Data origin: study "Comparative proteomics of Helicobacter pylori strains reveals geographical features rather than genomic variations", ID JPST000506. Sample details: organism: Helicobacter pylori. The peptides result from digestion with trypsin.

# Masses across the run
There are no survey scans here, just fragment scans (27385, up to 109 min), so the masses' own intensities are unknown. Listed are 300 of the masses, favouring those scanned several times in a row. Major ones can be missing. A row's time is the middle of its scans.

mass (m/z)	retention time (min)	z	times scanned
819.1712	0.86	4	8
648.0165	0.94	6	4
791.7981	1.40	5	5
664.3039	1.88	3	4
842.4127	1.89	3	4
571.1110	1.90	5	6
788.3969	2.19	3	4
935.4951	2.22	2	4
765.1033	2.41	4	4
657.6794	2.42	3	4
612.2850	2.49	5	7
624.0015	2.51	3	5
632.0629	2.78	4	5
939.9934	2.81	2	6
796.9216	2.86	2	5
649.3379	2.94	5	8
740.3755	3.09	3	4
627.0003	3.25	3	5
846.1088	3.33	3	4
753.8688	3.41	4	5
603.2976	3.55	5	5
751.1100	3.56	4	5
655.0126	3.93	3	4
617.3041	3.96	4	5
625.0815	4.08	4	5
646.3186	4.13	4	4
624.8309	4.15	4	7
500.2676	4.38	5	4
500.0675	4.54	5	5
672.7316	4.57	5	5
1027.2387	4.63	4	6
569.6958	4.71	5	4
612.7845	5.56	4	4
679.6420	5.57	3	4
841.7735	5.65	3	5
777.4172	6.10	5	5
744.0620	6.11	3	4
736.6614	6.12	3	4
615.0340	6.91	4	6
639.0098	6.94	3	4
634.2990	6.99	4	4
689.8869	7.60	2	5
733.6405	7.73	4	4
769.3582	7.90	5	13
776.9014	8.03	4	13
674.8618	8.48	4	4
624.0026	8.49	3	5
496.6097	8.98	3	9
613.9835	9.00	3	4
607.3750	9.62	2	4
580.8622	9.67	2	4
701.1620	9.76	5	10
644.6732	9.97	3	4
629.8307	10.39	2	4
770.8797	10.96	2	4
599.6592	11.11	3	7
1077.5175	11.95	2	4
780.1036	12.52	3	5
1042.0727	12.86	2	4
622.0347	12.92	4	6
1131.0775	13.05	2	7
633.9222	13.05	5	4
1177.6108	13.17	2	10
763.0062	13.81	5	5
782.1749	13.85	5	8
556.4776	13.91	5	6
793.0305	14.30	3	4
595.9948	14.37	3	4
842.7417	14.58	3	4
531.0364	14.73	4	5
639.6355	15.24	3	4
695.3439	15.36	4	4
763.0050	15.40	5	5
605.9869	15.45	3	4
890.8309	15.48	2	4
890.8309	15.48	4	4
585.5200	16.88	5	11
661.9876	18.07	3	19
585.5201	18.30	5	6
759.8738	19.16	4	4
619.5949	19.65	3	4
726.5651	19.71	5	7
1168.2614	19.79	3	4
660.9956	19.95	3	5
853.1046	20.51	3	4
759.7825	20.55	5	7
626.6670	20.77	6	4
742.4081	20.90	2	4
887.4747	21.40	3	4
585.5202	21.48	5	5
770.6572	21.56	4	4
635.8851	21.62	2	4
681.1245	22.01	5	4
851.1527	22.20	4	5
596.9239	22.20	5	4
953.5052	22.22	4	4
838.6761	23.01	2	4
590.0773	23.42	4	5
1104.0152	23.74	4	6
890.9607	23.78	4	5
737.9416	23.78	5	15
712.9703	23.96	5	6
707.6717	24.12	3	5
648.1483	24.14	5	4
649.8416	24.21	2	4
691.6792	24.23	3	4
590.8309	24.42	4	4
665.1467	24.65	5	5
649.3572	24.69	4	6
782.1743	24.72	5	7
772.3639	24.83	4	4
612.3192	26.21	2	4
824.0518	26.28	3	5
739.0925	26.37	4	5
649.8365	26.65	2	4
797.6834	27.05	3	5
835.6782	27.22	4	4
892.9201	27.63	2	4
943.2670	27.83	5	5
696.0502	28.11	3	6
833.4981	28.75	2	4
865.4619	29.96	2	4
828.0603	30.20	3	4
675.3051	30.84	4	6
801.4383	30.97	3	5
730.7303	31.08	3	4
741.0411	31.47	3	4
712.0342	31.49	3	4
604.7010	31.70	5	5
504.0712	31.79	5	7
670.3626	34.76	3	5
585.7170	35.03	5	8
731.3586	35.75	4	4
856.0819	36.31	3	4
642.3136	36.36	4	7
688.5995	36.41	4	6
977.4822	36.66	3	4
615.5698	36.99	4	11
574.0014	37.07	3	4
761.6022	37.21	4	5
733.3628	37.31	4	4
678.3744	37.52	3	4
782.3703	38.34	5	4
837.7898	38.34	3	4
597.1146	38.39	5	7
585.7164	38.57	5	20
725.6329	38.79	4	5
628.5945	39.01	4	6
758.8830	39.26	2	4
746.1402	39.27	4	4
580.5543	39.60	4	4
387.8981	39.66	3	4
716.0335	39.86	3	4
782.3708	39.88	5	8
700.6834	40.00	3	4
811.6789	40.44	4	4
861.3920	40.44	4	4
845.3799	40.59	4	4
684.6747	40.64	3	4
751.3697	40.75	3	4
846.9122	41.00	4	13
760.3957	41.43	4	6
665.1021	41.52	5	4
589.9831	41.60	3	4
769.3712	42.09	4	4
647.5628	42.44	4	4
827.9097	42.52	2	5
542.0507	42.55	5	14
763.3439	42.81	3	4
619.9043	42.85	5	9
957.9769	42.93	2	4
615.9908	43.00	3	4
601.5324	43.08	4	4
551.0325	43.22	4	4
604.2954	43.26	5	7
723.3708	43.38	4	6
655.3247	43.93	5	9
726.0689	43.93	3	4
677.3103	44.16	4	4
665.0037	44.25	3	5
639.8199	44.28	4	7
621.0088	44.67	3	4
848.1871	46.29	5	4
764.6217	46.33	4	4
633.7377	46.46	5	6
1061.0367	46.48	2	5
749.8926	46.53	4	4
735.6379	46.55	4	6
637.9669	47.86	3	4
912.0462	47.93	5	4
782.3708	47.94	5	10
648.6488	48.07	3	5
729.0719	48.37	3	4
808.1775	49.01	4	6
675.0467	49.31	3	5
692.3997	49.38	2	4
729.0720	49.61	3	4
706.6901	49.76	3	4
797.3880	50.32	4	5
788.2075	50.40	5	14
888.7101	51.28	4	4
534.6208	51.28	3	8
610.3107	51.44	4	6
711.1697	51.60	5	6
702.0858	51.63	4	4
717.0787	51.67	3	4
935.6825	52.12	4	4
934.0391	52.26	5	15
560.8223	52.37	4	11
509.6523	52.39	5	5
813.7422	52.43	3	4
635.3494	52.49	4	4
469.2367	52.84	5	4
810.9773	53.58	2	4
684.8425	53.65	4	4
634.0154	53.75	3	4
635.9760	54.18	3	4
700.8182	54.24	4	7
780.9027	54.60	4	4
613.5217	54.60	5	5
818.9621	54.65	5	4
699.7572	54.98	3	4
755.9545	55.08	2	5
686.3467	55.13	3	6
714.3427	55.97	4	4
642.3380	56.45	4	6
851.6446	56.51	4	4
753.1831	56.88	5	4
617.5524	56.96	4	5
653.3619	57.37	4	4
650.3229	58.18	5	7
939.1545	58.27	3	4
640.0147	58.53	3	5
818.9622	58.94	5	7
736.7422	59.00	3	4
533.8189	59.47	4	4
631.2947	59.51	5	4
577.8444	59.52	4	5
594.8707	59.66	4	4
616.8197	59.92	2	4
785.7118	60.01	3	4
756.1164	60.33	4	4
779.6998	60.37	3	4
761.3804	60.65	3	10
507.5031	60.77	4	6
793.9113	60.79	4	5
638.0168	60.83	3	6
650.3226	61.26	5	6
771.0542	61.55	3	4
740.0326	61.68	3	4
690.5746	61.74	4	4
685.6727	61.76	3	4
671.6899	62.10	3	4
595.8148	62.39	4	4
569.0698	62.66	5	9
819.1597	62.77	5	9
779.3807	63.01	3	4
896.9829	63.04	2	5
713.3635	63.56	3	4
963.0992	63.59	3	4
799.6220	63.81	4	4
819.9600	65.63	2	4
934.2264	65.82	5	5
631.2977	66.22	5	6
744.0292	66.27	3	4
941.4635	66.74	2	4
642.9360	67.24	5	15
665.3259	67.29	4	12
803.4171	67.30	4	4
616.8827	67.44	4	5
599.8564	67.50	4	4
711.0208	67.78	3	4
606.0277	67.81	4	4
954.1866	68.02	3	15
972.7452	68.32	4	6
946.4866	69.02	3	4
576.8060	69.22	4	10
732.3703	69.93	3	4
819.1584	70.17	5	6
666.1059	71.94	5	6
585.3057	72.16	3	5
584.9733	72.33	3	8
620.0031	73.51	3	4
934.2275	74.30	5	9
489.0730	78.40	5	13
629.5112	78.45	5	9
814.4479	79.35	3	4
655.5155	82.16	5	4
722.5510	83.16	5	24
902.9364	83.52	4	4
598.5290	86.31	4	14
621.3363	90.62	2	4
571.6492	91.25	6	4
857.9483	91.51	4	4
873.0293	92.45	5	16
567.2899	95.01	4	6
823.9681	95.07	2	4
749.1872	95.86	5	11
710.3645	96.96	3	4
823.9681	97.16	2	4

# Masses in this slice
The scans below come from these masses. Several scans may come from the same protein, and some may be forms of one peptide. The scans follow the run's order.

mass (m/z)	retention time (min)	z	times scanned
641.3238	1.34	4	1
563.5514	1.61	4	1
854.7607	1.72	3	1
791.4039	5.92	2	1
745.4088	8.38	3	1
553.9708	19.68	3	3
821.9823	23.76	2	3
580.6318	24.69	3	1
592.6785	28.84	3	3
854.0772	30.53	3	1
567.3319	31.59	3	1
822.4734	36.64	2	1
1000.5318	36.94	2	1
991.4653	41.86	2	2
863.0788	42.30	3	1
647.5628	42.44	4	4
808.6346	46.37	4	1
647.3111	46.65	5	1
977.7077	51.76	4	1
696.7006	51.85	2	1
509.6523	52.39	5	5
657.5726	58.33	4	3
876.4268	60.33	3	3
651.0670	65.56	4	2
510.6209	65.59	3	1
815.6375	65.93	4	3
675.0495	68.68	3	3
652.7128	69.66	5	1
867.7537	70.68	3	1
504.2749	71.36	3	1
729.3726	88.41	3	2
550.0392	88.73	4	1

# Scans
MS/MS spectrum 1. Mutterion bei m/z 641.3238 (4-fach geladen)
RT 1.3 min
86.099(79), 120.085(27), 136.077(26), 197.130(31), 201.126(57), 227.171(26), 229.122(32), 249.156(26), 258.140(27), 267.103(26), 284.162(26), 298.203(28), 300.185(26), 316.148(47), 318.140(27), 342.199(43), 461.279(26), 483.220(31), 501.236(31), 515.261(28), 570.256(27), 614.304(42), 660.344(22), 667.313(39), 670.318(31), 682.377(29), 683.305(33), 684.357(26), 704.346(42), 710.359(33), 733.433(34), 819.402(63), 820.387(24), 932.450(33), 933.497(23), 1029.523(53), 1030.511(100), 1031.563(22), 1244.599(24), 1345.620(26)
Fragment annotation:
ion	m/z
y4	461.279
y6 +NE	704.346
y8 +LD	932.450
y9 +P	1029.523
y9^2	515.261
y11 +NT	1244.599
b3 +SGI	258.140
b5 +EN	501.236
b6 +I	614.304
b5-18	483.220
int SID	316.148
int IDL	342.199
imm Y	136.077
Candidate sequences:
  SGIENISIDLIYNTPLDNENSLK: very likely
From: Heme chaperone HemW (EC547_05575, A0AB37UYU3)

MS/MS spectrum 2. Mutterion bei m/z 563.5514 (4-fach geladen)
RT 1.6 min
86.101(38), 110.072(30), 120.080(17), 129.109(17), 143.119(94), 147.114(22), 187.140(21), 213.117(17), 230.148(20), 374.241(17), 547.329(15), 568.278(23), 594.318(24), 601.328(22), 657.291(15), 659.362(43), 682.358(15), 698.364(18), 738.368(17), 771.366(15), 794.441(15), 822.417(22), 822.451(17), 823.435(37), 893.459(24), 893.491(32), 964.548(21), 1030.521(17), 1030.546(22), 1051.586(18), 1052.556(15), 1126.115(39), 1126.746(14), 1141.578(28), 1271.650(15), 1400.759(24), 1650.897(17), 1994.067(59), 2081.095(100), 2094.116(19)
Fragment annotation:
ion	m/z
y1 +K	147.114
y3 +NL	374.241
y6 +GID	659.362
y7 +Y	822.451
y8 +A	893.459
y9 +H	1030.521
y13	1400.759
y15 +HL	1650.897
y18 +TIE	1994.067
y19 +S	2081.095
b5	601.328
b6 +H	738.368
b8 +LL	964.548
b9 +S	1051.586
a1	143.119
a2	230.148
prec^2	1126.115
imm H	110.072
Candidate sequences:
  [+57.0215]-ISTIEHLLSAVHAYGIDNLK: likely
  ISTIEH[+57.0215]LLSAVHAYGIDNLK: long shot
  ISTIE[+57.0215]HLLSAVHAYGIDNLK: long shot
Too few site-determining ions to place the modification firmly.
From: UDP-3-O-acyl-N-acetylglucosamine deacetylase (lpxC, O25692)

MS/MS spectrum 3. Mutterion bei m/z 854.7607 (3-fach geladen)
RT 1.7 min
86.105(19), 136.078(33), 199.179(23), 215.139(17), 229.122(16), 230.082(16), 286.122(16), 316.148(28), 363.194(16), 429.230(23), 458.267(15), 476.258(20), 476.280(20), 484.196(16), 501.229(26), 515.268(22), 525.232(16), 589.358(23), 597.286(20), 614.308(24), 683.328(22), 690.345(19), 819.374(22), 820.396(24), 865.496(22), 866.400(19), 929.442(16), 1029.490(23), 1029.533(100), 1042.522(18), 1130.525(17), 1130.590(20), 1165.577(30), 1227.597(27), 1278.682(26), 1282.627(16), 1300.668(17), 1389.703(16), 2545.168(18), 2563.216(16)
Same neutral mass as scan 1, in a different charge state and at about the same time. Shared peaks include that scan's b5, b6, y9 and y9^2.
Fragment annotation:
ion	m/z
y7	819.374
y9 +PL	1029.533
y9^2	515.268
y10 +T	1130.590
b5	501.229
b6 +I	614.308
b9 +SID	929.442
b10 +L	1042.522
y11-17	1227.597
b5-17	484.196
b6-17	597.286
b7-18	683.328
b12-18	1300.668
int SID	316.148
int ISID	429.230
imm Y	136.078
Candidate sequences:
  SGIENISIDLIYNTPLDNENSLK: very likely
From: Heme chaperone HemW (EC547_05575, A0AB37UYU3)

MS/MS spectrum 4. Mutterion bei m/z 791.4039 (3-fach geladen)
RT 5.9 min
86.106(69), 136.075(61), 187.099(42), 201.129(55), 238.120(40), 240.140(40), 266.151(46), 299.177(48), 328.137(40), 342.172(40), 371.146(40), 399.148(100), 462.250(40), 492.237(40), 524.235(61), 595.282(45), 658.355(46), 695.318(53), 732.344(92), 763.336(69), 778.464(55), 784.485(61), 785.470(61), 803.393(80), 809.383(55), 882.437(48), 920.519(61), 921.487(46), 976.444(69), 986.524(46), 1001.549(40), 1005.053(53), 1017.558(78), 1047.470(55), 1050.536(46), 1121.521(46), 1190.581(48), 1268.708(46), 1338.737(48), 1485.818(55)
Fragment annotation: nothing assigned
Candidate sequences: not identified

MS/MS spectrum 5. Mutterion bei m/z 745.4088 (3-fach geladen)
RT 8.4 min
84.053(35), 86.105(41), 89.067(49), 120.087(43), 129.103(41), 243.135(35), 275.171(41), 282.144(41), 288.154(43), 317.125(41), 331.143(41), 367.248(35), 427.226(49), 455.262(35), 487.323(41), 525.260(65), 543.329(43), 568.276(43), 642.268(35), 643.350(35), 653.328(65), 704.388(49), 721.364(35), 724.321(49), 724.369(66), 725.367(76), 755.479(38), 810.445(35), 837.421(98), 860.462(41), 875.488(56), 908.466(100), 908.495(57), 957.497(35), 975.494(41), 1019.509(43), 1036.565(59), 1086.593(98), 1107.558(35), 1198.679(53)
Fragment annotation:
ion	m/z
y3 +GAK	275.171
y5 +SY	525.260
y6 +Q	653.328
y7 +A	724.369
y9 +AL	908.495
b7	755.479
b11	1198.679
y1-18	129.103
y10-17	1019.509
int GVC[+57.0215]	317.125
int C[+57.0215]LG	331.143
Candidate sequences:
  KFPILGVC[+57.0215]LGLQALAQSYGAK: very likely
From: Aminodeoxychorismate/anthranilate synthase component II (B0X64_03995, A0A2A6WNI2)

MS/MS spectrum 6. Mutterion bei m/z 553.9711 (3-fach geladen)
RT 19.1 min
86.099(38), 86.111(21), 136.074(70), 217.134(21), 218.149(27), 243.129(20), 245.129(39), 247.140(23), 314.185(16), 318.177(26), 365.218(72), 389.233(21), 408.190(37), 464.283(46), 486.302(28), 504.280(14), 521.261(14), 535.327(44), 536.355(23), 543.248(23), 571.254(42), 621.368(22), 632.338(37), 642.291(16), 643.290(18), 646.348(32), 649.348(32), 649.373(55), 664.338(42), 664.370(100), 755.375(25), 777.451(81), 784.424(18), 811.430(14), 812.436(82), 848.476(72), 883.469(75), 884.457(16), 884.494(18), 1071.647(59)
Fragment annotation:
ion	m/z
y2 +AK	218.149
y3 +F	365.218
y4 +V	464.283
y5 +A	535.327
y6 +E	664.370
y7 +L	777.451
y7^2	389.233
y8 +A	848.476
b4	486.302
b5 +Y	649.373
b6 +Y	812.436
b7 +A	883.469
y6-18	646.348
b5-17	632.338
int PF-28	217.134
int PF	245.129
int PFY	408.190
int PFYY	571.254
int PFYYA	642.291
int PFYYAL	755.375
imm L/I	86.099
imm Y	136.074
Candidate sequences:
  KLPFYYALEAVFAK: toss-up
  KIPFYYALEAVFAK: toss-up
The I/L forms fit the peaks equally well.
From: Anaphase-promoting protein (EGV97_07990, A0A7Z6UYW7)

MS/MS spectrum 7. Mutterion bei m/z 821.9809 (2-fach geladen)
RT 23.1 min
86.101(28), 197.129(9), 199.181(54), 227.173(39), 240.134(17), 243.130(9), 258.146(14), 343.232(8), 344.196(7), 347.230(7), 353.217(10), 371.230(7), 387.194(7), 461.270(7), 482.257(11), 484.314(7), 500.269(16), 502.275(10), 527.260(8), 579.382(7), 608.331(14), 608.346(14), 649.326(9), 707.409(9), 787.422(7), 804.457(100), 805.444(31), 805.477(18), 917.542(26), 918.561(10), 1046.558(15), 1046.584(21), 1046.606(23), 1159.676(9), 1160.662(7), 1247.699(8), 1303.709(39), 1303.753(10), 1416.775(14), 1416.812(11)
Fragment annotation:
ion	m/z
y3 +SIK	347.230
y4 +N	461.270
y5 +F	608.346
y6 +V	707.409
y7 +P	804.457
y8 +I	917.542
y9 +E	1046.584
y10 +L	1159.676
y12 +GS	1303.709
y13 +I	1416.812
b2 +LI	227.173
b5 +IGS	484.314
y7-17	787.422
b6-18	579.382
b9-18	918.561
a2	199.181
int PV	197.129
int IGS-18	240.134
int IGS	258.146
int PVF	344.196
int IIGS	371.230
Candidate sequences:
  LIIGSLEIPVFNSIK: near certain
From: Glyceraldehyde-3-phosphate dehydrogenase (gapA, P55971)

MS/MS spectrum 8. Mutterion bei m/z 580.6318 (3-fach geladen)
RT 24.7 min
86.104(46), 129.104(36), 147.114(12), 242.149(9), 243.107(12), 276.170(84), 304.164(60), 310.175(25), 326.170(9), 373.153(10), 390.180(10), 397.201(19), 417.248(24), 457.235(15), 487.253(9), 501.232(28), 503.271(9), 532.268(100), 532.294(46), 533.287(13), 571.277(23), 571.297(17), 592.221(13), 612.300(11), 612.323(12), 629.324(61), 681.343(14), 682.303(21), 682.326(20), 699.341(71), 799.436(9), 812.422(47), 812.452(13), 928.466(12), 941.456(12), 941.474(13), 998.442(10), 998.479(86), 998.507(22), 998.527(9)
Fragment annotation:
ion	m/z
y1 +K	147.114
y2 +Y	310.175
y4 +NF	571.297
y5 +Q	699.341
y6 +I	812.422
y7 +E	941.474
y8 +G	998.507
b2 +[+57.0215]-VF	304.164
b3 +L	417.248
b4 +D	532.268
b5 +P	629.324
b7 +LG	799.436
b8 +E	928.466
y5-17	682.326
a1	129.104
a2	276.170
int IQ	242.149
int QN	243.107
int LDP	326.170
Candidate sequences:
  [+57.0215]-VFLDPLGEIQNFYK: likely
From: a variant or close relative of Adenylate kinase (adk, A0A7K1P0V2), if the peptide is right

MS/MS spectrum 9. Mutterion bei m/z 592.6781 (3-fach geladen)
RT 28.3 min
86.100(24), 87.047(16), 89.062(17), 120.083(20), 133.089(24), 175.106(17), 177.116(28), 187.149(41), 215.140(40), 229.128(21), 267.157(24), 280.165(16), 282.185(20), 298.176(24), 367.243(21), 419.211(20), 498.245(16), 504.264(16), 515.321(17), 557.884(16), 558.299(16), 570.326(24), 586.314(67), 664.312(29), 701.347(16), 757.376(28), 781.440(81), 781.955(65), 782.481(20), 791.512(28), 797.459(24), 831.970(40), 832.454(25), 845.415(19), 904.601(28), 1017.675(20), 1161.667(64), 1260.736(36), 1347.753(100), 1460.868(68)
Fragment annotation:
ion	m/z
y10	1161.667
y11 +V	1260.736
y12 +S	1347.753
y13 +L	1460.868
y14^2 +T	781.440
y15^2 +T	831.970
b2 +IT	215.140
b3-18	298.176
imm F	120.083
Candidate sequences:
  ITTLSVASLFAEVIRR: very likely
From: Ribose-phosphate pyrophosphokinase (prs, A0A1Q2PNK4)

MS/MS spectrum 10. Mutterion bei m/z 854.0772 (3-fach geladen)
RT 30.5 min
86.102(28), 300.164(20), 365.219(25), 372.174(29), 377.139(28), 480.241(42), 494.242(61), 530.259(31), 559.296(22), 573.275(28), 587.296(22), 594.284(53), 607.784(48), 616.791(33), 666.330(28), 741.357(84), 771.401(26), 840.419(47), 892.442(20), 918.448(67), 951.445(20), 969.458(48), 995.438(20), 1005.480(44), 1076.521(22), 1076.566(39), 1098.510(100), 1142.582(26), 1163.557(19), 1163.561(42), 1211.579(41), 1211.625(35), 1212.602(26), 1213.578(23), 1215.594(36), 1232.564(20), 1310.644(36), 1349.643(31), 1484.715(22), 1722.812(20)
Fragment annotation:
ion	m/z
y3 +FAK	365.219
y4 +D	480.241
y5 +N	594.284
y6 +F	741.357
y7 +V	840.419
y8 +E	969.458
y9 +E	1098.510
y10 +I	1211.579
y11 +V	1310.644
y13 +SS	1484.715
b5	587.296
b8 +AIM[+15.9949]	918.448
b9 +S	1005.480
b10 +A	1076.521
b11 +S	1163.561
b13 +SV	1349.643
y8-18	951.445
b9-18^2	494.242
b10-17^2	530.259
b11-18^2	573.275
b12-18	1232.564
b12-18^2	616.791
b13-18^2	666.330
b21-17^2	1163.557
int IEE	372.174
Candidate sequences:
  AQLHHAIM[+15.9949]SASSVIEEVFNDFAK: very likely
  AQLHHAIMSSSSVIEEVFNDFAK: long shot
The fragments do not clearly separate these candidates.
From: 2-oxoacid:ferredoxin oxidoreductase subunit alpha (HGK51_05280, A0ABD7CCW7)

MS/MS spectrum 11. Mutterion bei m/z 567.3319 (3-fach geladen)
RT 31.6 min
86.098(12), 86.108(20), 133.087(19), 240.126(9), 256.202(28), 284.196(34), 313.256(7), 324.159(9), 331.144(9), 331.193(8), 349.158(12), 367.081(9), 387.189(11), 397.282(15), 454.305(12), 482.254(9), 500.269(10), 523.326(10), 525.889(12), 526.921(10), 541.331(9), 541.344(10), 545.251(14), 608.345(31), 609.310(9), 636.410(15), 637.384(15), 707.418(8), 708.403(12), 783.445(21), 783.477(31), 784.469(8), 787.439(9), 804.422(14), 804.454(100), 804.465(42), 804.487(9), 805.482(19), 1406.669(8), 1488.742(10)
Against scan 7, this peptide measures about 57.03 Da heavier. Recurring here: scan 7's y5, y6 and y7. Moved by the same mass: scan 7's b2 to 284.196, b5 to 541.331.
Fragment annotation:
ion	m/z
y5	608.345
y6 +V	707.418
y7 +P	804.465
b2 +[+57.0215]-LI	284.196
b3 +I	397.282
b4 +G	454.305
b5 +S	541.331
b7 +LE	783.477
y7-17	787.439
b5-18	523.326
b6-18	636.410
a2	256.202
int GSLE	387.189
imm L/I	86.098
Candidate sequences:
  [+57.0215]-LIIGSLEIPVFNSIK: likely
From: Glyceraldehyde-3-phosphate dehydrogenase (gapA, P55971), if the peptide is right

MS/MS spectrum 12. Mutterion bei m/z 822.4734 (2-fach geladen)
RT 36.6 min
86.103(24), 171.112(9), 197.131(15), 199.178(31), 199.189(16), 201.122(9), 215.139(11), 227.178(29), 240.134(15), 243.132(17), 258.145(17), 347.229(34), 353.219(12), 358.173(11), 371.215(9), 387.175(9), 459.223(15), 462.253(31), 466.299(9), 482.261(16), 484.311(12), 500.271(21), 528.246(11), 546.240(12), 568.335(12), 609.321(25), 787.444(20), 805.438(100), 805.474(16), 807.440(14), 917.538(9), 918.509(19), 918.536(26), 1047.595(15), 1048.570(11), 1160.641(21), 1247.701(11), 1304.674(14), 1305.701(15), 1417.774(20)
Compared with scan 7, the neutral mass is about 0.98 Da heavier. Shared peaks include scan 7's b2, b5 and y3. Shifted by that mass: that scan's y4 to 462.253, y5 to 609.321, y7 to 805.438, y8 to 918.536, y10 to 1160.641.
Fragment annotation:
ion	m/z
y3 +SIK	347.229
y4 +N[+0.9840]	462.253
y5 +F	609.321
y7 +PV	805.438
y8 +I	918.536
y10 +LE	1160.641
y11 +S	1247.701
y13 +IG	1417.774
b2 +LI	227.178
b5 +IGS	484.311
y7-18	787.444
b5-18	466.299
a2	199.178
int IG	171.112
int SL	201.122
int LE-28	215.139
int IGS-18	240.134
int LE	243.132
int IGS	258.145
int PVFN[+0.9840]	459.223
Candidate sequences:
  LIIGSLEIPVFN[+0.9840]SIK: near certain
From: Glyceraldehyde-3-phosphate dehydrogenase (gapA, P55971)

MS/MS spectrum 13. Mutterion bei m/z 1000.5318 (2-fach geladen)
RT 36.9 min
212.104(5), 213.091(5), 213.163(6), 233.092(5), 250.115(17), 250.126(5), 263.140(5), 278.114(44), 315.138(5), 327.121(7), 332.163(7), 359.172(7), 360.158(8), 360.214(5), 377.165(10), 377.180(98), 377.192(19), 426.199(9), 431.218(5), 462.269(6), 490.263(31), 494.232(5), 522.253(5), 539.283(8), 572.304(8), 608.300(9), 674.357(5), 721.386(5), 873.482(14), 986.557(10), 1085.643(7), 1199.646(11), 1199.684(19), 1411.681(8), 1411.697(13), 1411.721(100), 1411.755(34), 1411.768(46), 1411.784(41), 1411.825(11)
Fragment annotation:
ion	m/z
y8	873.482
y9 +I	986.557
y10 +V	1085.643
y11 +N	1199.684
y13 +PD	1411.755
b2 +NY	278.114
b3 +V	377.180
b4 +L	490.263
b3-18	359.172
b3-17	360.158
b5-17	572.304
a2	250.115
a4	462.269
int YV	263.140
int VPDN	426.199
int PDNVI	539.283
Candidate sequences:
  NYVLVPDNVISLLAENAR: very likely
From: UPF0763 protein AA977_03070 (AA977_03070, A0A1A9HCK4)

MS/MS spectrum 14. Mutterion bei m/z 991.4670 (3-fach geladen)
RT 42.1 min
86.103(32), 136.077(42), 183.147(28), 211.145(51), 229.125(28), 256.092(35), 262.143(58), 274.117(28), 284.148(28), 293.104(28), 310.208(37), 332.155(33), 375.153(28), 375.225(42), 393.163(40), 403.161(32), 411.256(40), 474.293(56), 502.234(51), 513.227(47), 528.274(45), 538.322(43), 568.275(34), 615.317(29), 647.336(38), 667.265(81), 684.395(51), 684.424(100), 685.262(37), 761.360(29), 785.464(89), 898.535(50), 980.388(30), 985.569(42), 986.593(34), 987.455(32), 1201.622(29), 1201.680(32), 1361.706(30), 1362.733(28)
Fragment annotation:
ion	m/z
y2 +DK	262.143
y3 +L	375.225
y4 +V	474.293
y6 +PI	684.424
y7 +T	785.464
y11	1201.680
y12 +C[+57.0215]	1361.706
b3-18	256.092
b4-18	403.161
b6-18	667.265
int PIVLD	538.322
imm Y	136.077
Candidate sequences:
  EGSFYTPSFITSYMC[+57.0215]SESITPIVLDK: very likely
From: site-specific DNA-methyltransferase (adenine-specific) (RGC53_01915, A0AAW8XEM9)

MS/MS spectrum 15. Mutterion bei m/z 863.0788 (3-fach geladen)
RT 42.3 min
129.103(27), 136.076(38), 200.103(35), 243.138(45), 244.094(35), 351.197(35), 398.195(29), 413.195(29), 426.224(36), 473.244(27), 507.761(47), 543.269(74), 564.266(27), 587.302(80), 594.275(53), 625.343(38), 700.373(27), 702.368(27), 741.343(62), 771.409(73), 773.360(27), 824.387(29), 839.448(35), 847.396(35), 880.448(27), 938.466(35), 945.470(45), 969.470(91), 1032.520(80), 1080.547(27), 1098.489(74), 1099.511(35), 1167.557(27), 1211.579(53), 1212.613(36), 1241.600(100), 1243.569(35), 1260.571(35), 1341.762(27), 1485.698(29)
Fragment annotation:
ion	m/z
y6	741.343
y8 +EV	969.470
y9 +E	1098.489
y10 +I	1211.579
b2 +AQ	200.103
b5 +LHH	587.302
b9	1032.520
y1-18	129.103
b9-18^2	507.761
b10-18^2	543.269
b12-17	1260.571
Candidate sequences:
  AQLHHAIM[+15.9949]NASSVIEEVFNDFAK: very likely
From: a variant or close relative of 2-oxoacid:ferredoxin oxidoreductase subunit alpha (HGK51_05280, A0ABD7CCW7)

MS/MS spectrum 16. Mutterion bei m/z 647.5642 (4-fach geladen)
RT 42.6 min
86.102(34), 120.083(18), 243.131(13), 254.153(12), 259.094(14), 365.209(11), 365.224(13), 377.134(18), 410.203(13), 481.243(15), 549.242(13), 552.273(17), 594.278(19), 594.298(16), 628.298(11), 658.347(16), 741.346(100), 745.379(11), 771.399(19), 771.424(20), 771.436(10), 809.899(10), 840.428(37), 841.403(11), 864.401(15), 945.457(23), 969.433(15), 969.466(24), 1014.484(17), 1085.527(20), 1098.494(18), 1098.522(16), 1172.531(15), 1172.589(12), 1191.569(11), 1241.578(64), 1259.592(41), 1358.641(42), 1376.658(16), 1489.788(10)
Fragment annotation:
ion	m/z
y3 +FAK	365.224
y5 +ND	594.298
y6 +F	741.346
y7 +V	840.428
y8 +E	969.466
y9 +E	1098.522
b6	658.347
b7 +I	771.424
b10^2 +M[+15.9949]NA	552.273
b13 +SSV	1376.658
b14^2 +I	745.379
b15^2 +E	809.899
b9-18	1014.484
b10-18	1085.527
b12-18	1259.592
b13-18	1358.641
int EE	259.094
imm F	120.083
Candidate sequences:
  AQLHHAIM[+15.9949]NASSVIEEVFNDFAK: very likely
From: a variant or close relative of 2-oxoacid:ferredoxin oxidoreductase subunit alpha (HGK51_05280, A0ABD7CCW7)

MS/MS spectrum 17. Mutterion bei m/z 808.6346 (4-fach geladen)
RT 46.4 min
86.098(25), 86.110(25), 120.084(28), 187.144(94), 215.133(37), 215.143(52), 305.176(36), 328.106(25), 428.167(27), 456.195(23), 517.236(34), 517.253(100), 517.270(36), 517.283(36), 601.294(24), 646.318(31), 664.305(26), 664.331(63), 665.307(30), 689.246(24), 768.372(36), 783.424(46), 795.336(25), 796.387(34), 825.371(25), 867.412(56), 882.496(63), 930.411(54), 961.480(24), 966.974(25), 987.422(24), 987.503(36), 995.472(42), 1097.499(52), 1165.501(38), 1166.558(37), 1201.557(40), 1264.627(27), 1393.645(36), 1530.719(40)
Fragment annotation:
ion	m/z
y3 +GTK	305.176
y5 +PD	517.270
y6 +F	664.331
y12	1264.627
y13 +E	1393.645
y14 +H	1530.719
y18^2	966.974
b2 +TL	215.143
b28^3	995.472
y6-18	646.318
a2	187.144
imm L/I	86.098
imm F	120.084
Candidate sequences:
  TLLKPNDVM[+15.9949]DGVASMIHEVGIEAMFPDGTK: very likely
  TLLKPNDVMDGVASM[+15.9949]IHEVGIEAMFPDGTK: long shot
Too few site-determining ions to place the modification firmly.
From: a variant or close relative of Urease subunit alpha (ureA, Q9ZMZ4)

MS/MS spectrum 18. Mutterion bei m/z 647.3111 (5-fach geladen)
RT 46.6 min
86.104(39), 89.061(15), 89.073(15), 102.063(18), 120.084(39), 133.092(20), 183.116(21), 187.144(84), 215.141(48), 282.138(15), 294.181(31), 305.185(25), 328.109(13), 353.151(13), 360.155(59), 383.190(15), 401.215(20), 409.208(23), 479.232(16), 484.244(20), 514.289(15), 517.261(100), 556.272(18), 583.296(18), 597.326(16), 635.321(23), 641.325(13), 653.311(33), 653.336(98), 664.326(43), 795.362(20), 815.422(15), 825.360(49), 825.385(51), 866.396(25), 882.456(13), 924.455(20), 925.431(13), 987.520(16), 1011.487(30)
Fragment annotation:
ion	m/z
y3 +GTK	305.185
y5 +PD	517.261
y6 +F	664.326
y7 +M	795.362
y8 +A	866.396
b2 +TL	215.141
a2	187.144
int FPD	360.155
Candidate sequences:
  TLLKPDDVM[+15.9949]DGVASMIHEVGIEAMFPDGTK: toss-up
From: Urease subunit alpha (ureA, Q9ZMZ4), if the peptide is right

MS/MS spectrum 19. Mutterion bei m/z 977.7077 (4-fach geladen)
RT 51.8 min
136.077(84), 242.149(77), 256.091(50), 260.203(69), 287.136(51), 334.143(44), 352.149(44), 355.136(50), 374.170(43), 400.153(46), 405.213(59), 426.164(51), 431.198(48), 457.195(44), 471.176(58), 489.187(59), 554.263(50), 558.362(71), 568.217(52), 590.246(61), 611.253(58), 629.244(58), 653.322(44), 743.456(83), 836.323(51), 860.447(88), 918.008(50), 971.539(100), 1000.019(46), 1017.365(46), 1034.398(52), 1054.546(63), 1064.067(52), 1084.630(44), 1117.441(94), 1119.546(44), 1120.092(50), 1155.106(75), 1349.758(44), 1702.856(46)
Fragment annotation: nothing assigned
Candidate sequences: no reliable match

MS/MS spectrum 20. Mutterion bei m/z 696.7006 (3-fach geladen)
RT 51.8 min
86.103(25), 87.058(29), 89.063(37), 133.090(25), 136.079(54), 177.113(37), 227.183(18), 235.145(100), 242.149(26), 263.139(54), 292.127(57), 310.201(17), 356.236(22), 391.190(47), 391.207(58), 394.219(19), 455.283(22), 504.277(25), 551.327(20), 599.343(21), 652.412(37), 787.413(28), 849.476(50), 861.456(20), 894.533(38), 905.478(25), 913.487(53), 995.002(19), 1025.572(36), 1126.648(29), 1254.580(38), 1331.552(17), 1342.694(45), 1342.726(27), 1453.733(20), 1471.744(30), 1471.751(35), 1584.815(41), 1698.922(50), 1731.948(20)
Fragment annotation:
ion	m/z
y6	652.412
y8 +EL	894.533
y9 +M	1025.572
y10 +T	1126.648
y12 +SE	1342.694
y13 +E	1471.744
y14 +L	1584.815
y15^2 +L	849.476
y16^2 +Q	913.487
y17^2 +Y	995.002
b2 +VY	263.139
b3 +Q	391.190
b4 +L	504.277
y13-18	1453.733
b5-18	599.343
a2	235.145
int QL	242.149
int YQ	292.127
Candidate sequences:
  VYQLLESETMELLHAIAK: near certain
From: a variant or close relative of CAG pathogenicity island protein 13 (cagS, P97227)

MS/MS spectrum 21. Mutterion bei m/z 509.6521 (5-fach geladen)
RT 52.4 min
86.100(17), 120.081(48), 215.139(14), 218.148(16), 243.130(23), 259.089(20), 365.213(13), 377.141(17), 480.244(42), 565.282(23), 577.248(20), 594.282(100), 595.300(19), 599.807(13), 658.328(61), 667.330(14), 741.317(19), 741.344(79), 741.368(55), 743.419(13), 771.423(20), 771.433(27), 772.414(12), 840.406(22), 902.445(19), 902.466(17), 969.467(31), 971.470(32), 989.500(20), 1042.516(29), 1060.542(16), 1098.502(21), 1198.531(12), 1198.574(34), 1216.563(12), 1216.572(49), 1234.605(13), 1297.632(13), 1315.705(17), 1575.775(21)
Compared with scan 10, this peptide measures about 15.99 Da lighter. Recurring here: that scan's y3, y4, y5, y6, y8 and y9. Moved by the same mass: that scan's b8 to 902.466, b9 to 989.500, b10 to 1060.542.
Fragment annotation:
ion	m/z
y2 +AK	218.148
y3 +F	365.213
y4 +D	480.244
y5 +N	594.282
y6 +F	741.368
y8 +EV	969.467
y9 +E	1098.502
b7	771.423
b8 +M	902.466
b9 +S	989.500
b10 +A	1060.542
b12 +SS	1234.605
b13^2 +V	667.330
b15 +IE	1575.775
b9-18	971.470
b10-18	1042.516
b11-18^2	565.282
b12-18	1216.572
b13-18^2	658.328
int EE	259.089
imm F	120.081
Candidate sequences:
  AQLHHAIMSASSVIEEVFNDFAK: near certain
From: 2-oxoacid:ferredoxin oxidoreductase subunit alpha (HGK51_05280, A0ABD7CCW7)

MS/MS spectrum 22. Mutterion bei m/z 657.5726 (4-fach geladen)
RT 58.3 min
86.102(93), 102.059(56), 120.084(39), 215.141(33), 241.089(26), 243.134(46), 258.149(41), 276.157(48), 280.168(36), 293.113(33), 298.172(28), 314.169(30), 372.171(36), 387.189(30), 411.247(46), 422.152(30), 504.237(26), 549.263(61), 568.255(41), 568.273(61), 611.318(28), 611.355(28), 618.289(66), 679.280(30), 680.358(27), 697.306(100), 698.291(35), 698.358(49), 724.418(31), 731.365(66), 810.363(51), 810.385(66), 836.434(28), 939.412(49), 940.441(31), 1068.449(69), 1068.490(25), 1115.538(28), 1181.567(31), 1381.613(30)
Fragment annotation:
ion	m/z
y2 +EK	276.157
y4 +YE	568.255
y5 +E	697.306
y6 +I	810.385
y7 +E	939.412
y8 +E	1068.490
y9 +I	1181.567
y11 +AE	1381.613
b5	549.263
y2-18	258.149
y3-18	387.189
b6-18	618.289
b7-18	731.365
int EI	243.134
int EY	293.113
int LSP	298.172
int LAE	314.169
int EYE	422.152
imm F	120.084
Candidate sequences:
  SSFNISLSPSLLAEIEEIEYEEK: very likely
From: Ribbon-helix-helix protein, CopG family (C2842_03190, A0A1V3A560)

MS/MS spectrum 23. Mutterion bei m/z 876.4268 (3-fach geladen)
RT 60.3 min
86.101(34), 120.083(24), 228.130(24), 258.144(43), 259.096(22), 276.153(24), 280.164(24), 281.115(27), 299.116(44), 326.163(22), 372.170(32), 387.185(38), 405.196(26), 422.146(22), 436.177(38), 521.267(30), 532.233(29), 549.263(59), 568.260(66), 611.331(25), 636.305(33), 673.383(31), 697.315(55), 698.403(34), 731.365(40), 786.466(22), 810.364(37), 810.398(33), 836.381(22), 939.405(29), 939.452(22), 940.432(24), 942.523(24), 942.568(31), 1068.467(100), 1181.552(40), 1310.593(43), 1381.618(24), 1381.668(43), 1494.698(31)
Same neutral mass as scan 22, at another charge, but 2 min later. Shared peaks include that scan's b5, y2, y4, y5, y6, y8, y9 and y11.
Fragment annotation:
ion	m/z
y2 +EK	276.153
y3 +E	405.196
y4 +Y	568.260
y5 +E	697.315
y6 +I	810.398
y8 +EE	1068.467
y9 +I	1181.552
y10 +E	1310.593
y11 +A	1381.618
y12 +L	1494.698
b4	436.177
b5 +I	549.263
b6 +S	636.305
y2-18	258.144
y3-18	387.185
b5-17	532.233
b7-18	731.365
a5	521.267
imm F	120.083
Candidate sequences:
  SSFNISLSPSLLAEIEEIEYEEK: near certain
From: Ribbon-helix-helix protein, CopG family (C2842_03190, A0A1V3A560)

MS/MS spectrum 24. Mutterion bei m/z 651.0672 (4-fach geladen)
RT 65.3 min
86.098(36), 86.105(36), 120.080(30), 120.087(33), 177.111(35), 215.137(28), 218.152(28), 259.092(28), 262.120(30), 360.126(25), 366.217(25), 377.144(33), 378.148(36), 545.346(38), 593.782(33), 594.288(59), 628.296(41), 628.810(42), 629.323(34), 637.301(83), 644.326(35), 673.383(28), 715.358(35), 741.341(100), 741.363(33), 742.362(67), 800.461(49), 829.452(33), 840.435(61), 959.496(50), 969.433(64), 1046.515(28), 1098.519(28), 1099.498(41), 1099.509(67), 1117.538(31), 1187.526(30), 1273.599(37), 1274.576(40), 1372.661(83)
Fragment annotation:
ion	m/z
y2 +AK	218.152
y5 +NDF	594.288
y6 +F	741.363
y7 +V	840.435
y9 +EE	1098.519
b5	644.326
b6 +A	715.358
b8 +IM	959.496
b9 +S	1046.515
b10 +A	1117.538
b11-18^2	593.782
b12-18	1273.599
b12-17	1274.576
b12-18^2	637.301
b13-18	1372.661
int EE	259.092
int FN	262.120
int FND	377.144
imm L/I	86.098
imm F	120.080
Candidate sequences:
  [+57.0215]-AQLHHAIMSASSVIEEVFNDFAK: long shot
  AQLHH[+57.0215]AIMSASSVIEEVFNDFAK: long shot
  AQLH[+57.0215]HAIMSASSVIEEVFNDFAK: long shot
Too few site-determining ions to place the modification firmly.
From: 2-oxoacid:ferredoxin oxidoreductase subunit alpha (HGK51_05280, A0ABD7CCW7), if the peptide is right

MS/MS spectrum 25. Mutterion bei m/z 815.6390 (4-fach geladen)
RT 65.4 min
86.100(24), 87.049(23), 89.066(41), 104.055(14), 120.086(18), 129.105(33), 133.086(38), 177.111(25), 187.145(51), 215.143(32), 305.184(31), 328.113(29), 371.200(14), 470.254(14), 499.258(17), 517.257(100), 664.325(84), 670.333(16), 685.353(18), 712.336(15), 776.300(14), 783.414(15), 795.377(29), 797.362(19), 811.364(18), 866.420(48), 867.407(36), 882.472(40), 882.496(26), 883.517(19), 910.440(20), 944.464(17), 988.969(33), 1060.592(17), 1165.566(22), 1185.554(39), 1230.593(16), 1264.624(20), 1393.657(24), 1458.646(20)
Fragment annotation:
ion	m/z
y3 +GTK	305.184
y5 +PD	517.257
y6 +F	664.325
y7 +M	795.377
y8 +A	866.420
y11 +GIE	1165.566
y12 +V	1264.624
y13 +E	1393.657
y18^2	988.969
b2 +TL	215.143
y1-18	129.105
y5-18	499.258
y23-18^2	1230.593
a2	187.145
imm L/I	86.100
imm M	104.055
Candidate sequences:
  TLLKPNDVMDGVAS[+27.9949]M[+15.9949]IHEVGIEAMFPDGTK: long shot
From: a variant or close relative of Urease subunit alpha (ureA, Q9ZMZ4), if the peptide is right

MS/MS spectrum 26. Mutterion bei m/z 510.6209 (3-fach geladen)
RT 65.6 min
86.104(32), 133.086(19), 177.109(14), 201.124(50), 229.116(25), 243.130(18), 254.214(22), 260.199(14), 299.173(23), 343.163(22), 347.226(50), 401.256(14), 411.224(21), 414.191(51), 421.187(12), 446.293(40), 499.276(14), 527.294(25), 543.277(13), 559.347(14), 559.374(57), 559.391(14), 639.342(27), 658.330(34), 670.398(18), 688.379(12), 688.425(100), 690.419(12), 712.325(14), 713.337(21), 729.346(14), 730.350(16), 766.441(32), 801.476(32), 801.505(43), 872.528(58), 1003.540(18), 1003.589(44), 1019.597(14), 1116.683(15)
Fragment annotation:
ion	m/z
y2 +LK	260.199
y3 +S	347.226
y4 +V	446.293
y5 +L	559.374
y6 +E	688.425
y7 +L	801.505
y7^2	401.256
y8 +A	872.528
y9 +M	1003.589
y10 +L	1116.683
b2 +DL	229.116
b3 +N	343.163
b4 +A	414.191
b6 +LM	658.330
b7 +A	729.346
b7-17	712.325
a2	201.124
Candidate sequences:
  DLNALMALELVSLK: near certain
From: Anaphase-promoting protein (EGV97_07990, A0A7Z6UYW7)

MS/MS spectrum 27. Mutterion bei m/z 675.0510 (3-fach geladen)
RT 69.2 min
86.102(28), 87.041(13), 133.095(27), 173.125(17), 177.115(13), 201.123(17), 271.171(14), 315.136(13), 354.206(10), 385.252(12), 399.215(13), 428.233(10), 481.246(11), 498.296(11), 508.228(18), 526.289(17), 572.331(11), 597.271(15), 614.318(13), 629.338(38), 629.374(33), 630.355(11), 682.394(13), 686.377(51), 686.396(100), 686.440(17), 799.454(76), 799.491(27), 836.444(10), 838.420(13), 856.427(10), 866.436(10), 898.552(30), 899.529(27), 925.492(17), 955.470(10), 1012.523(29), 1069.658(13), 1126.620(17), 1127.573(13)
Fragment annotation:
ion	m/z
y6	629.374
y7 +G	686.396
y8 +I	799.491
y9 +V	898.552
b2 +SL	201.123
b6	614.318
b8 +IE	856.427
b10 +VG	1012.523
y2-17	271.171
y4-17	498.296
b8-18	838.420
Candidate sequences:
  SLVENAIEVGIVIGGGNIIR: very likely
From: a variant or close relative of Uridylate kinase (pyrH, P56106)

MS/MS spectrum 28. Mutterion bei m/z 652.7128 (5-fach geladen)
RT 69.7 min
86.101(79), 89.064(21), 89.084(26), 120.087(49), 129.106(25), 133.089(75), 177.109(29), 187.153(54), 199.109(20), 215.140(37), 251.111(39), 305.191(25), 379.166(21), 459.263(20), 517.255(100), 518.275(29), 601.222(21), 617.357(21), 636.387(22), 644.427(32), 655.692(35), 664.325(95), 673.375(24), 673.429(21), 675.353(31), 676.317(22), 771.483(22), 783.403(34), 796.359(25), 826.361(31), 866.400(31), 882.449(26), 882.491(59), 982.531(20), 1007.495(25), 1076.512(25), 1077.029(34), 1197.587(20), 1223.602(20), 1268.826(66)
Fragment annotation:
ion	m/z
y5	517.255
y6 +F	664.325
y8 +AM	866.400
b2 +TL	215.140
b20^2	1076.512
b22^2 +IE	1197.587
Candidate sequences:
  TLLKPNDVM[+15.9949]DGVAS[+27.9949]MIHEVGIEAMFPDGTK: long shot
From: a variant or close relative of Urease subunit alpha (ureA, Q9ZMZ4), if the peptide is right

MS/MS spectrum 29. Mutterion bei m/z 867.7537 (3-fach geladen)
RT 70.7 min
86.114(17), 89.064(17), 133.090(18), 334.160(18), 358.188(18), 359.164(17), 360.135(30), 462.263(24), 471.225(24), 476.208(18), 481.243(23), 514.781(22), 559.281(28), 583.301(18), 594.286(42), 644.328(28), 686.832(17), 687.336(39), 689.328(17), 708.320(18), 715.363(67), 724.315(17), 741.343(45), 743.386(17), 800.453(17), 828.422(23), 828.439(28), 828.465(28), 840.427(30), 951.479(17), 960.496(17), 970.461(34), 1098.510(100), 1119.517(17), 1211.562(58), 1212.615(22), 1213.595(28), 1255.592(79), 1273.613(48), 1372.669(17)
Fragment annotation:
ion	m/z
y5	594.286
y6 +F	741.343
y7 +V	840.427
y9 +EE	1098.510
b5	644.328
b6 +A	715.363
b6^2	358.188
b7 +I	828.439
b10^2 +MSA	559.281
y18-18^2	970.461
b12-18	1273.613
b13-18	1372.669
b13-18^2	686.832
b13-17^2	687.336
b14-18^2	743.386
a7	800.453
Candidate sequences:
  AQLHH[+57.0215]AIMSASSVIEEVFNDFAK: long shot
  AQLH[+57.0215]HAIMSASSVIEEVFNDFAK: long shot
  [+57.0215]-AQLHHAIMSASSVIEEVFNDFAK: long shot
Too few site-determining ions to place the modification firmly.
From: 2-oxoacid:ferredoxin oxidoreductase subunit alpha (HGK51_05280, A0ABD7CCW7), if the peptide is right

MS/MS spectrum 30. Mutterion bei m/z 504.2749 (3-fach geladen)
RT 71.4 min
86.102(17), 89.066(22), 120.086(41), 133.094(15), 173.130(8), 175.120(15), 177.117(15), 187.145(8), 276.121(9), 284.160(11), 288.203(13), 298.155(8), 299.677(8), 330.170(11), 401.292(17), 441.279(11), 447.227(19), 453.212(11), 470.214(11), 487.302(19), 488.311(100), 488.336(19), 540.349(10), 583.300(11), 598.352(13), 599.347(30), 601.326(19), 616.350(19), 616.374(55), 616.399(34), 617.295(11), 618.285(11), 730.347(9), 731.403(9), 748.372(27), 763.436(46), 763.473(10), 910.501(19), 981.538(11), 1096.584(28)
Fragment annotation:
ion	m/z
y1 +R	175.120
y2 +L	288.203
y3 +I	401.292
y4 +S	488.311
y5 +Q	616.374
y6 +F	763.436
y7 +F	910.501
y8 +A	981.538
y9 +D	1096.584
b6	601.326
y5-17	599.347
b3-18	284.160
b6-18	583.300
a2	173.130
Candidate sequences:
  ISTIDAFFQSILR: near certain
From: DNA 3'-5' helicase (AA973_06545, A0A1A9H9X7)

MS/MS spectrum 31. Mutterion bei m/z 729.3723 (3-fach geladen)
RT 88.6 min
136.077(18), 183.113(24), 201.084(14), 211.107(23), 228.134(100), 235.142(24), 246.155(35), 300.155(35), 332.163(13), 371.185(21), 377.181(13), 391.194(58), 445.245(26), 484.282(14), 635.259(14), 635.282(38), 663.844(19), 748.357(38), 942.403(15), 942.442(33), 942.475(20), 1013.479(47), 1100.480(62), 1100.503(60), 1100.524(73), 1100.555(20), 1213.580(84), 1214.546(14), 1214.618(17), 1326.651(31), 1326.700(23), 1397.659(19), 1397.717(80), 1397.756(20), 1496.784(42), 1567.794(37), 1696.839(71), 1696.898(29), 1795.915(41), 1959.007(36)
Fragment annotation:
ion	m/z
y2 +AR	246.155
y5 +MEE	635.282
y6 +I	748.357
y7 +H[+57.0215]	942.442
y8 +A	1013.479
y9 +S	1100.524
y10 +I	1213.580
y11 +L	1326.700
y11^2	663.844
y12 +A	1397.717
y13 +V	1496.784
y15 +EA	1696.898
y16 +V	1795.915
y17 +Y	1959.007
b2 +LN	228.134
b3 +Y	391.194
b2-17	211.107
int VEA	300.155
int NYV	377.181
imm Y	136.077
Candidate sequences:
  LNYVEAVALISAH[+57.0215]IMEEAR: very likely
From: Urease subunit alpha (ureA, Q9ZMZ4)

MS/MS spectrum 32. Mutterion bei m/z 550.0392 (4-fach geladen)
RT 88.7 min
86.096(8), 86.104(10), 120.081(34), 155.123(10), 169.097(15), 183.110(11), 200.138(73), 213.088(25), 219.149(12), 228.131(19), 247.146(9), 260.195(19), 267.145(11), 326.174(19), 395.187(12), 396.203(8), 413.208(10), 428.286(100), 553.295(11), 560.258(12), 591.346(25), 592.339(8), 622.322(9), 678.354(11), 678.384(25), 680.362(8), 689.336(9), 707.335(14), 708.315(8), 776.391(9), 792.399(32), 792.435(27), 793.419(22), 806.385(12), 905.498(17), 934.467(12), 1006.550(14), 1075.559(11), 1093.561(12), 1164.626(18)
Fragment annotation:
ion	m/z
y2 +LK	260.195
y4 +PA	428.286
y5 +Y	591.346
y6 +S	678.384
y7 +N	792.435
y8 +L	905.498
y9 +T	1006.550
y10 +S	1093.561
y11 +A	1164.626
b2 +NL	228.131
b5 +PDL	553.295
b8 +SFF	934.467
y10-18	1075.559
b6-18	622.322
a2	200.138
int PA	169.097
int PD	213.088
int PDLSFF	707.335
imm L/I	86.096
imm F	120.081
Candidate sequences:
  NLPDLSFFVASTLNSYPALK: near certain
From: Lipase (B0X69_02455, A0A4Y4X1Q0)

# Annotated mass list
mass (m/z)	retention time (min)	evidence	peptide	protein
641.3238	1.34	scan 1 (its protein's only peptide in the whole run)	SGIENISIDLIYNTPLDNENSLK	Heme chaperone HemW (A0AB37UYU3) (rests on one peptide)
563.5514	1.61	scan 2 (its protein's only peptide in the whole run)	[+57.0215]-ISTIEHLLSAVHAYGIDNLK (site uncertain)	lpxC (rests on one peptide)
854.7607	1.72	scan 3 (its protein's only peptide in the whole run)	SGIENISIDLIYNTPLDNENSLK	Heme chaperone HemW (A0AB37UYU3) (rests on one peptide)
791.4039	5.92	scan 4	not assigned	-
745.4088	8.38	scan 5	KFPILGVC[+57.0215]LGLQALAQSYGAK	Aminodeoxychorismate/anthranilate synthase component II (A0A2A6WNI2)
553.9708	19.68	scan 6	KLPFYYALEAVFAK (I or L uncertain)	Anaphase-promoting protein (A0A7Z6UYW7)
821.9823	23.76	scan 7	LIIGSLEIPVFNSIK	gapA
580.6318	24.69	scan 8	[+57.0215]-VFLDPLGEIQNFYK (uncertain)	a variant or close relative of adk, if the peptide is right
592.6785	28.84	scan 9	ITTLSVASLFAEVIRR	prs
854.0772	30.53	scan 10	AQLHHAIM[+15.9949]SASSVIEEVFNDFAK	2-oxoacid:ferredoxin oxidoreductase subunit alpha (A0ABD7CCW7)
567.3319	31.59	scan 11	[+57.0215]-LIIGSLEIPVFNSIK (uncertain)	gapA, if the peptide is right
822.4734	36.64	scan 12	LIIGSLEIPVFN[+0.9840]SIK	gapA
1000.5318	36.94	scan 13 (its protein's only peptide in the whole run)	NYVLVPDNVISLLAENAR	UPF0763 protein AA977_03070 (A0A1A9HCK4) (rests on one peptide)
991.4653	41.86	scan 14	EGSFYTPSFITSYMC[+57.0215]SESITPIVLDK	site-specific DNA-methyltransferase (adenine-specific) (A0AAW8XEM9)
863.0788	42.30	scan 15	AQLHHAIM[+15.9949]NASSVIEEVFNDFAK	a variant or close relative of 2-oxoacid:ferredoxin oxidoreductase subunit alpha (A0ABD7CCW7)
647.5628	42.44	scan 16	AQLHHAIM[+15.9949]NASSVIEEVFNDFAK	a variant or close relative of 2-oxoacid:ferredoxin oxidoreductase subunit alpha (A0ABD7CCW7)
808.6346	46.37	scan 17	TLLKPNDVM[+15.9949]DGVASMIHEVGIEAMFPDGTK (site uncertain)	a variant or close relative of ureA
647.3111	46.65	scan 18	TLLKPDDVM[+15.9949]DGVASMIHEVGIEAMFPDGTK (uncertain)	ureA, if the peptide is right
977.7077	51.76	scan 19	not assigned	-
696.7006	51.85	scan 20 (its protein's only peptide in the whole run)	VYQLLESETMELLHAIAK	a variant or close relative of cagS (rests on one peptide)
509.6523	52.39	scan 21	AQLHHAIMSASSVIEEVFNDFAK	2-oxoacid:ferredoxin oxidoreductase subunit alpha (A0ABD7CCW7)
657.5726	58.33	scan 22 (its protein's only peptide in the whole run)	SSFNISLSPSLLAEIEEIEYEEK	Ribbon-helix-helix protein, CopG family (A0A1V3A560) (rests on one peptide)
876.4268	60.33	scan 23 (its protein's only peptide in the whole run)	SSFNISLSPSLLAEIEEIEYEEK	Ribbon-helix-helix protein, CopG family (A0A1V3A560) (rests on one peptide)
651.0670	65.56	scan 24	[+57.0215]-AQLHHAIMSASSVIEEVFNDFAK (only a guess)	2-oxoacid:ferredoxin oxidoreductase subunit alpha (A0ABD7CCW7), if the peptide is right
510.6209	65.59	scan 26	DLNALMALELVSLK	Anaphase-promoting protein (A0A7Z6UYW7)
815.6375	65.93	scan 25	TLLKPNDVMDGVAS[+27.9949]M[+15.9949]IHEVGIEAMFPDGTK (only a guess)	a variant or close relative of ureA, if the peptide is right
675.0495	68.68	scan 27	SLVENAIEVGIVIGGGNIIR	a variant or close relative of pyrH
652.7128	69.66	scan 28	TLLKPNDVM[+15.9949]DGVAS[+27.9949]MIHEVGIEAMFPDGTK (only a guess)	a variant or close relative of ureA, if the peptide is right
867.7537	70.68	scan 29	AQLHH[+57.0215]AIMSASSVIEEVFNDFAK (only a guess)	2-oxoacid:ferredoxin oxidoreductase subunit alpha (A0ABD7CCW7), if the peptide is right
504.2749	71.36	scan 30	ISTIDAFFQSILR	DNA 3'-5' helicase (A0A1A9H9X7)
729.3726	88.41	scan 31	LNYVEAVALISAH[+57.0215]IMEEAR	ureA
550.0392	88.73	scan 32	NLPDLSFFVASTLNSYPALK	Lipase (A0A4Y4X1Q0)

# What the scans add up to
- Scans 6 and 26: 2 peptides of Anaphase-promoting protein (EGV97_07990, A0A7Z6UYW7). These scans cover residues 341-354 and 602-615 of its 844 residues.
- Scans 10, 15, 16 and 21: 2 peptides of 2-oxoacid:ferredoxin oxidoreductase subunit alpha (HGK51_05280, A0ABD7CCW7) or of its close relatives. Scans 24 and 29 may belong here too.
- Scans 17 and 31: 2 peptides of Urease subunit alpha (ureA, Q9ZMZ4) or of its close relatives. Scans 18, 25 and 28 may belong here too.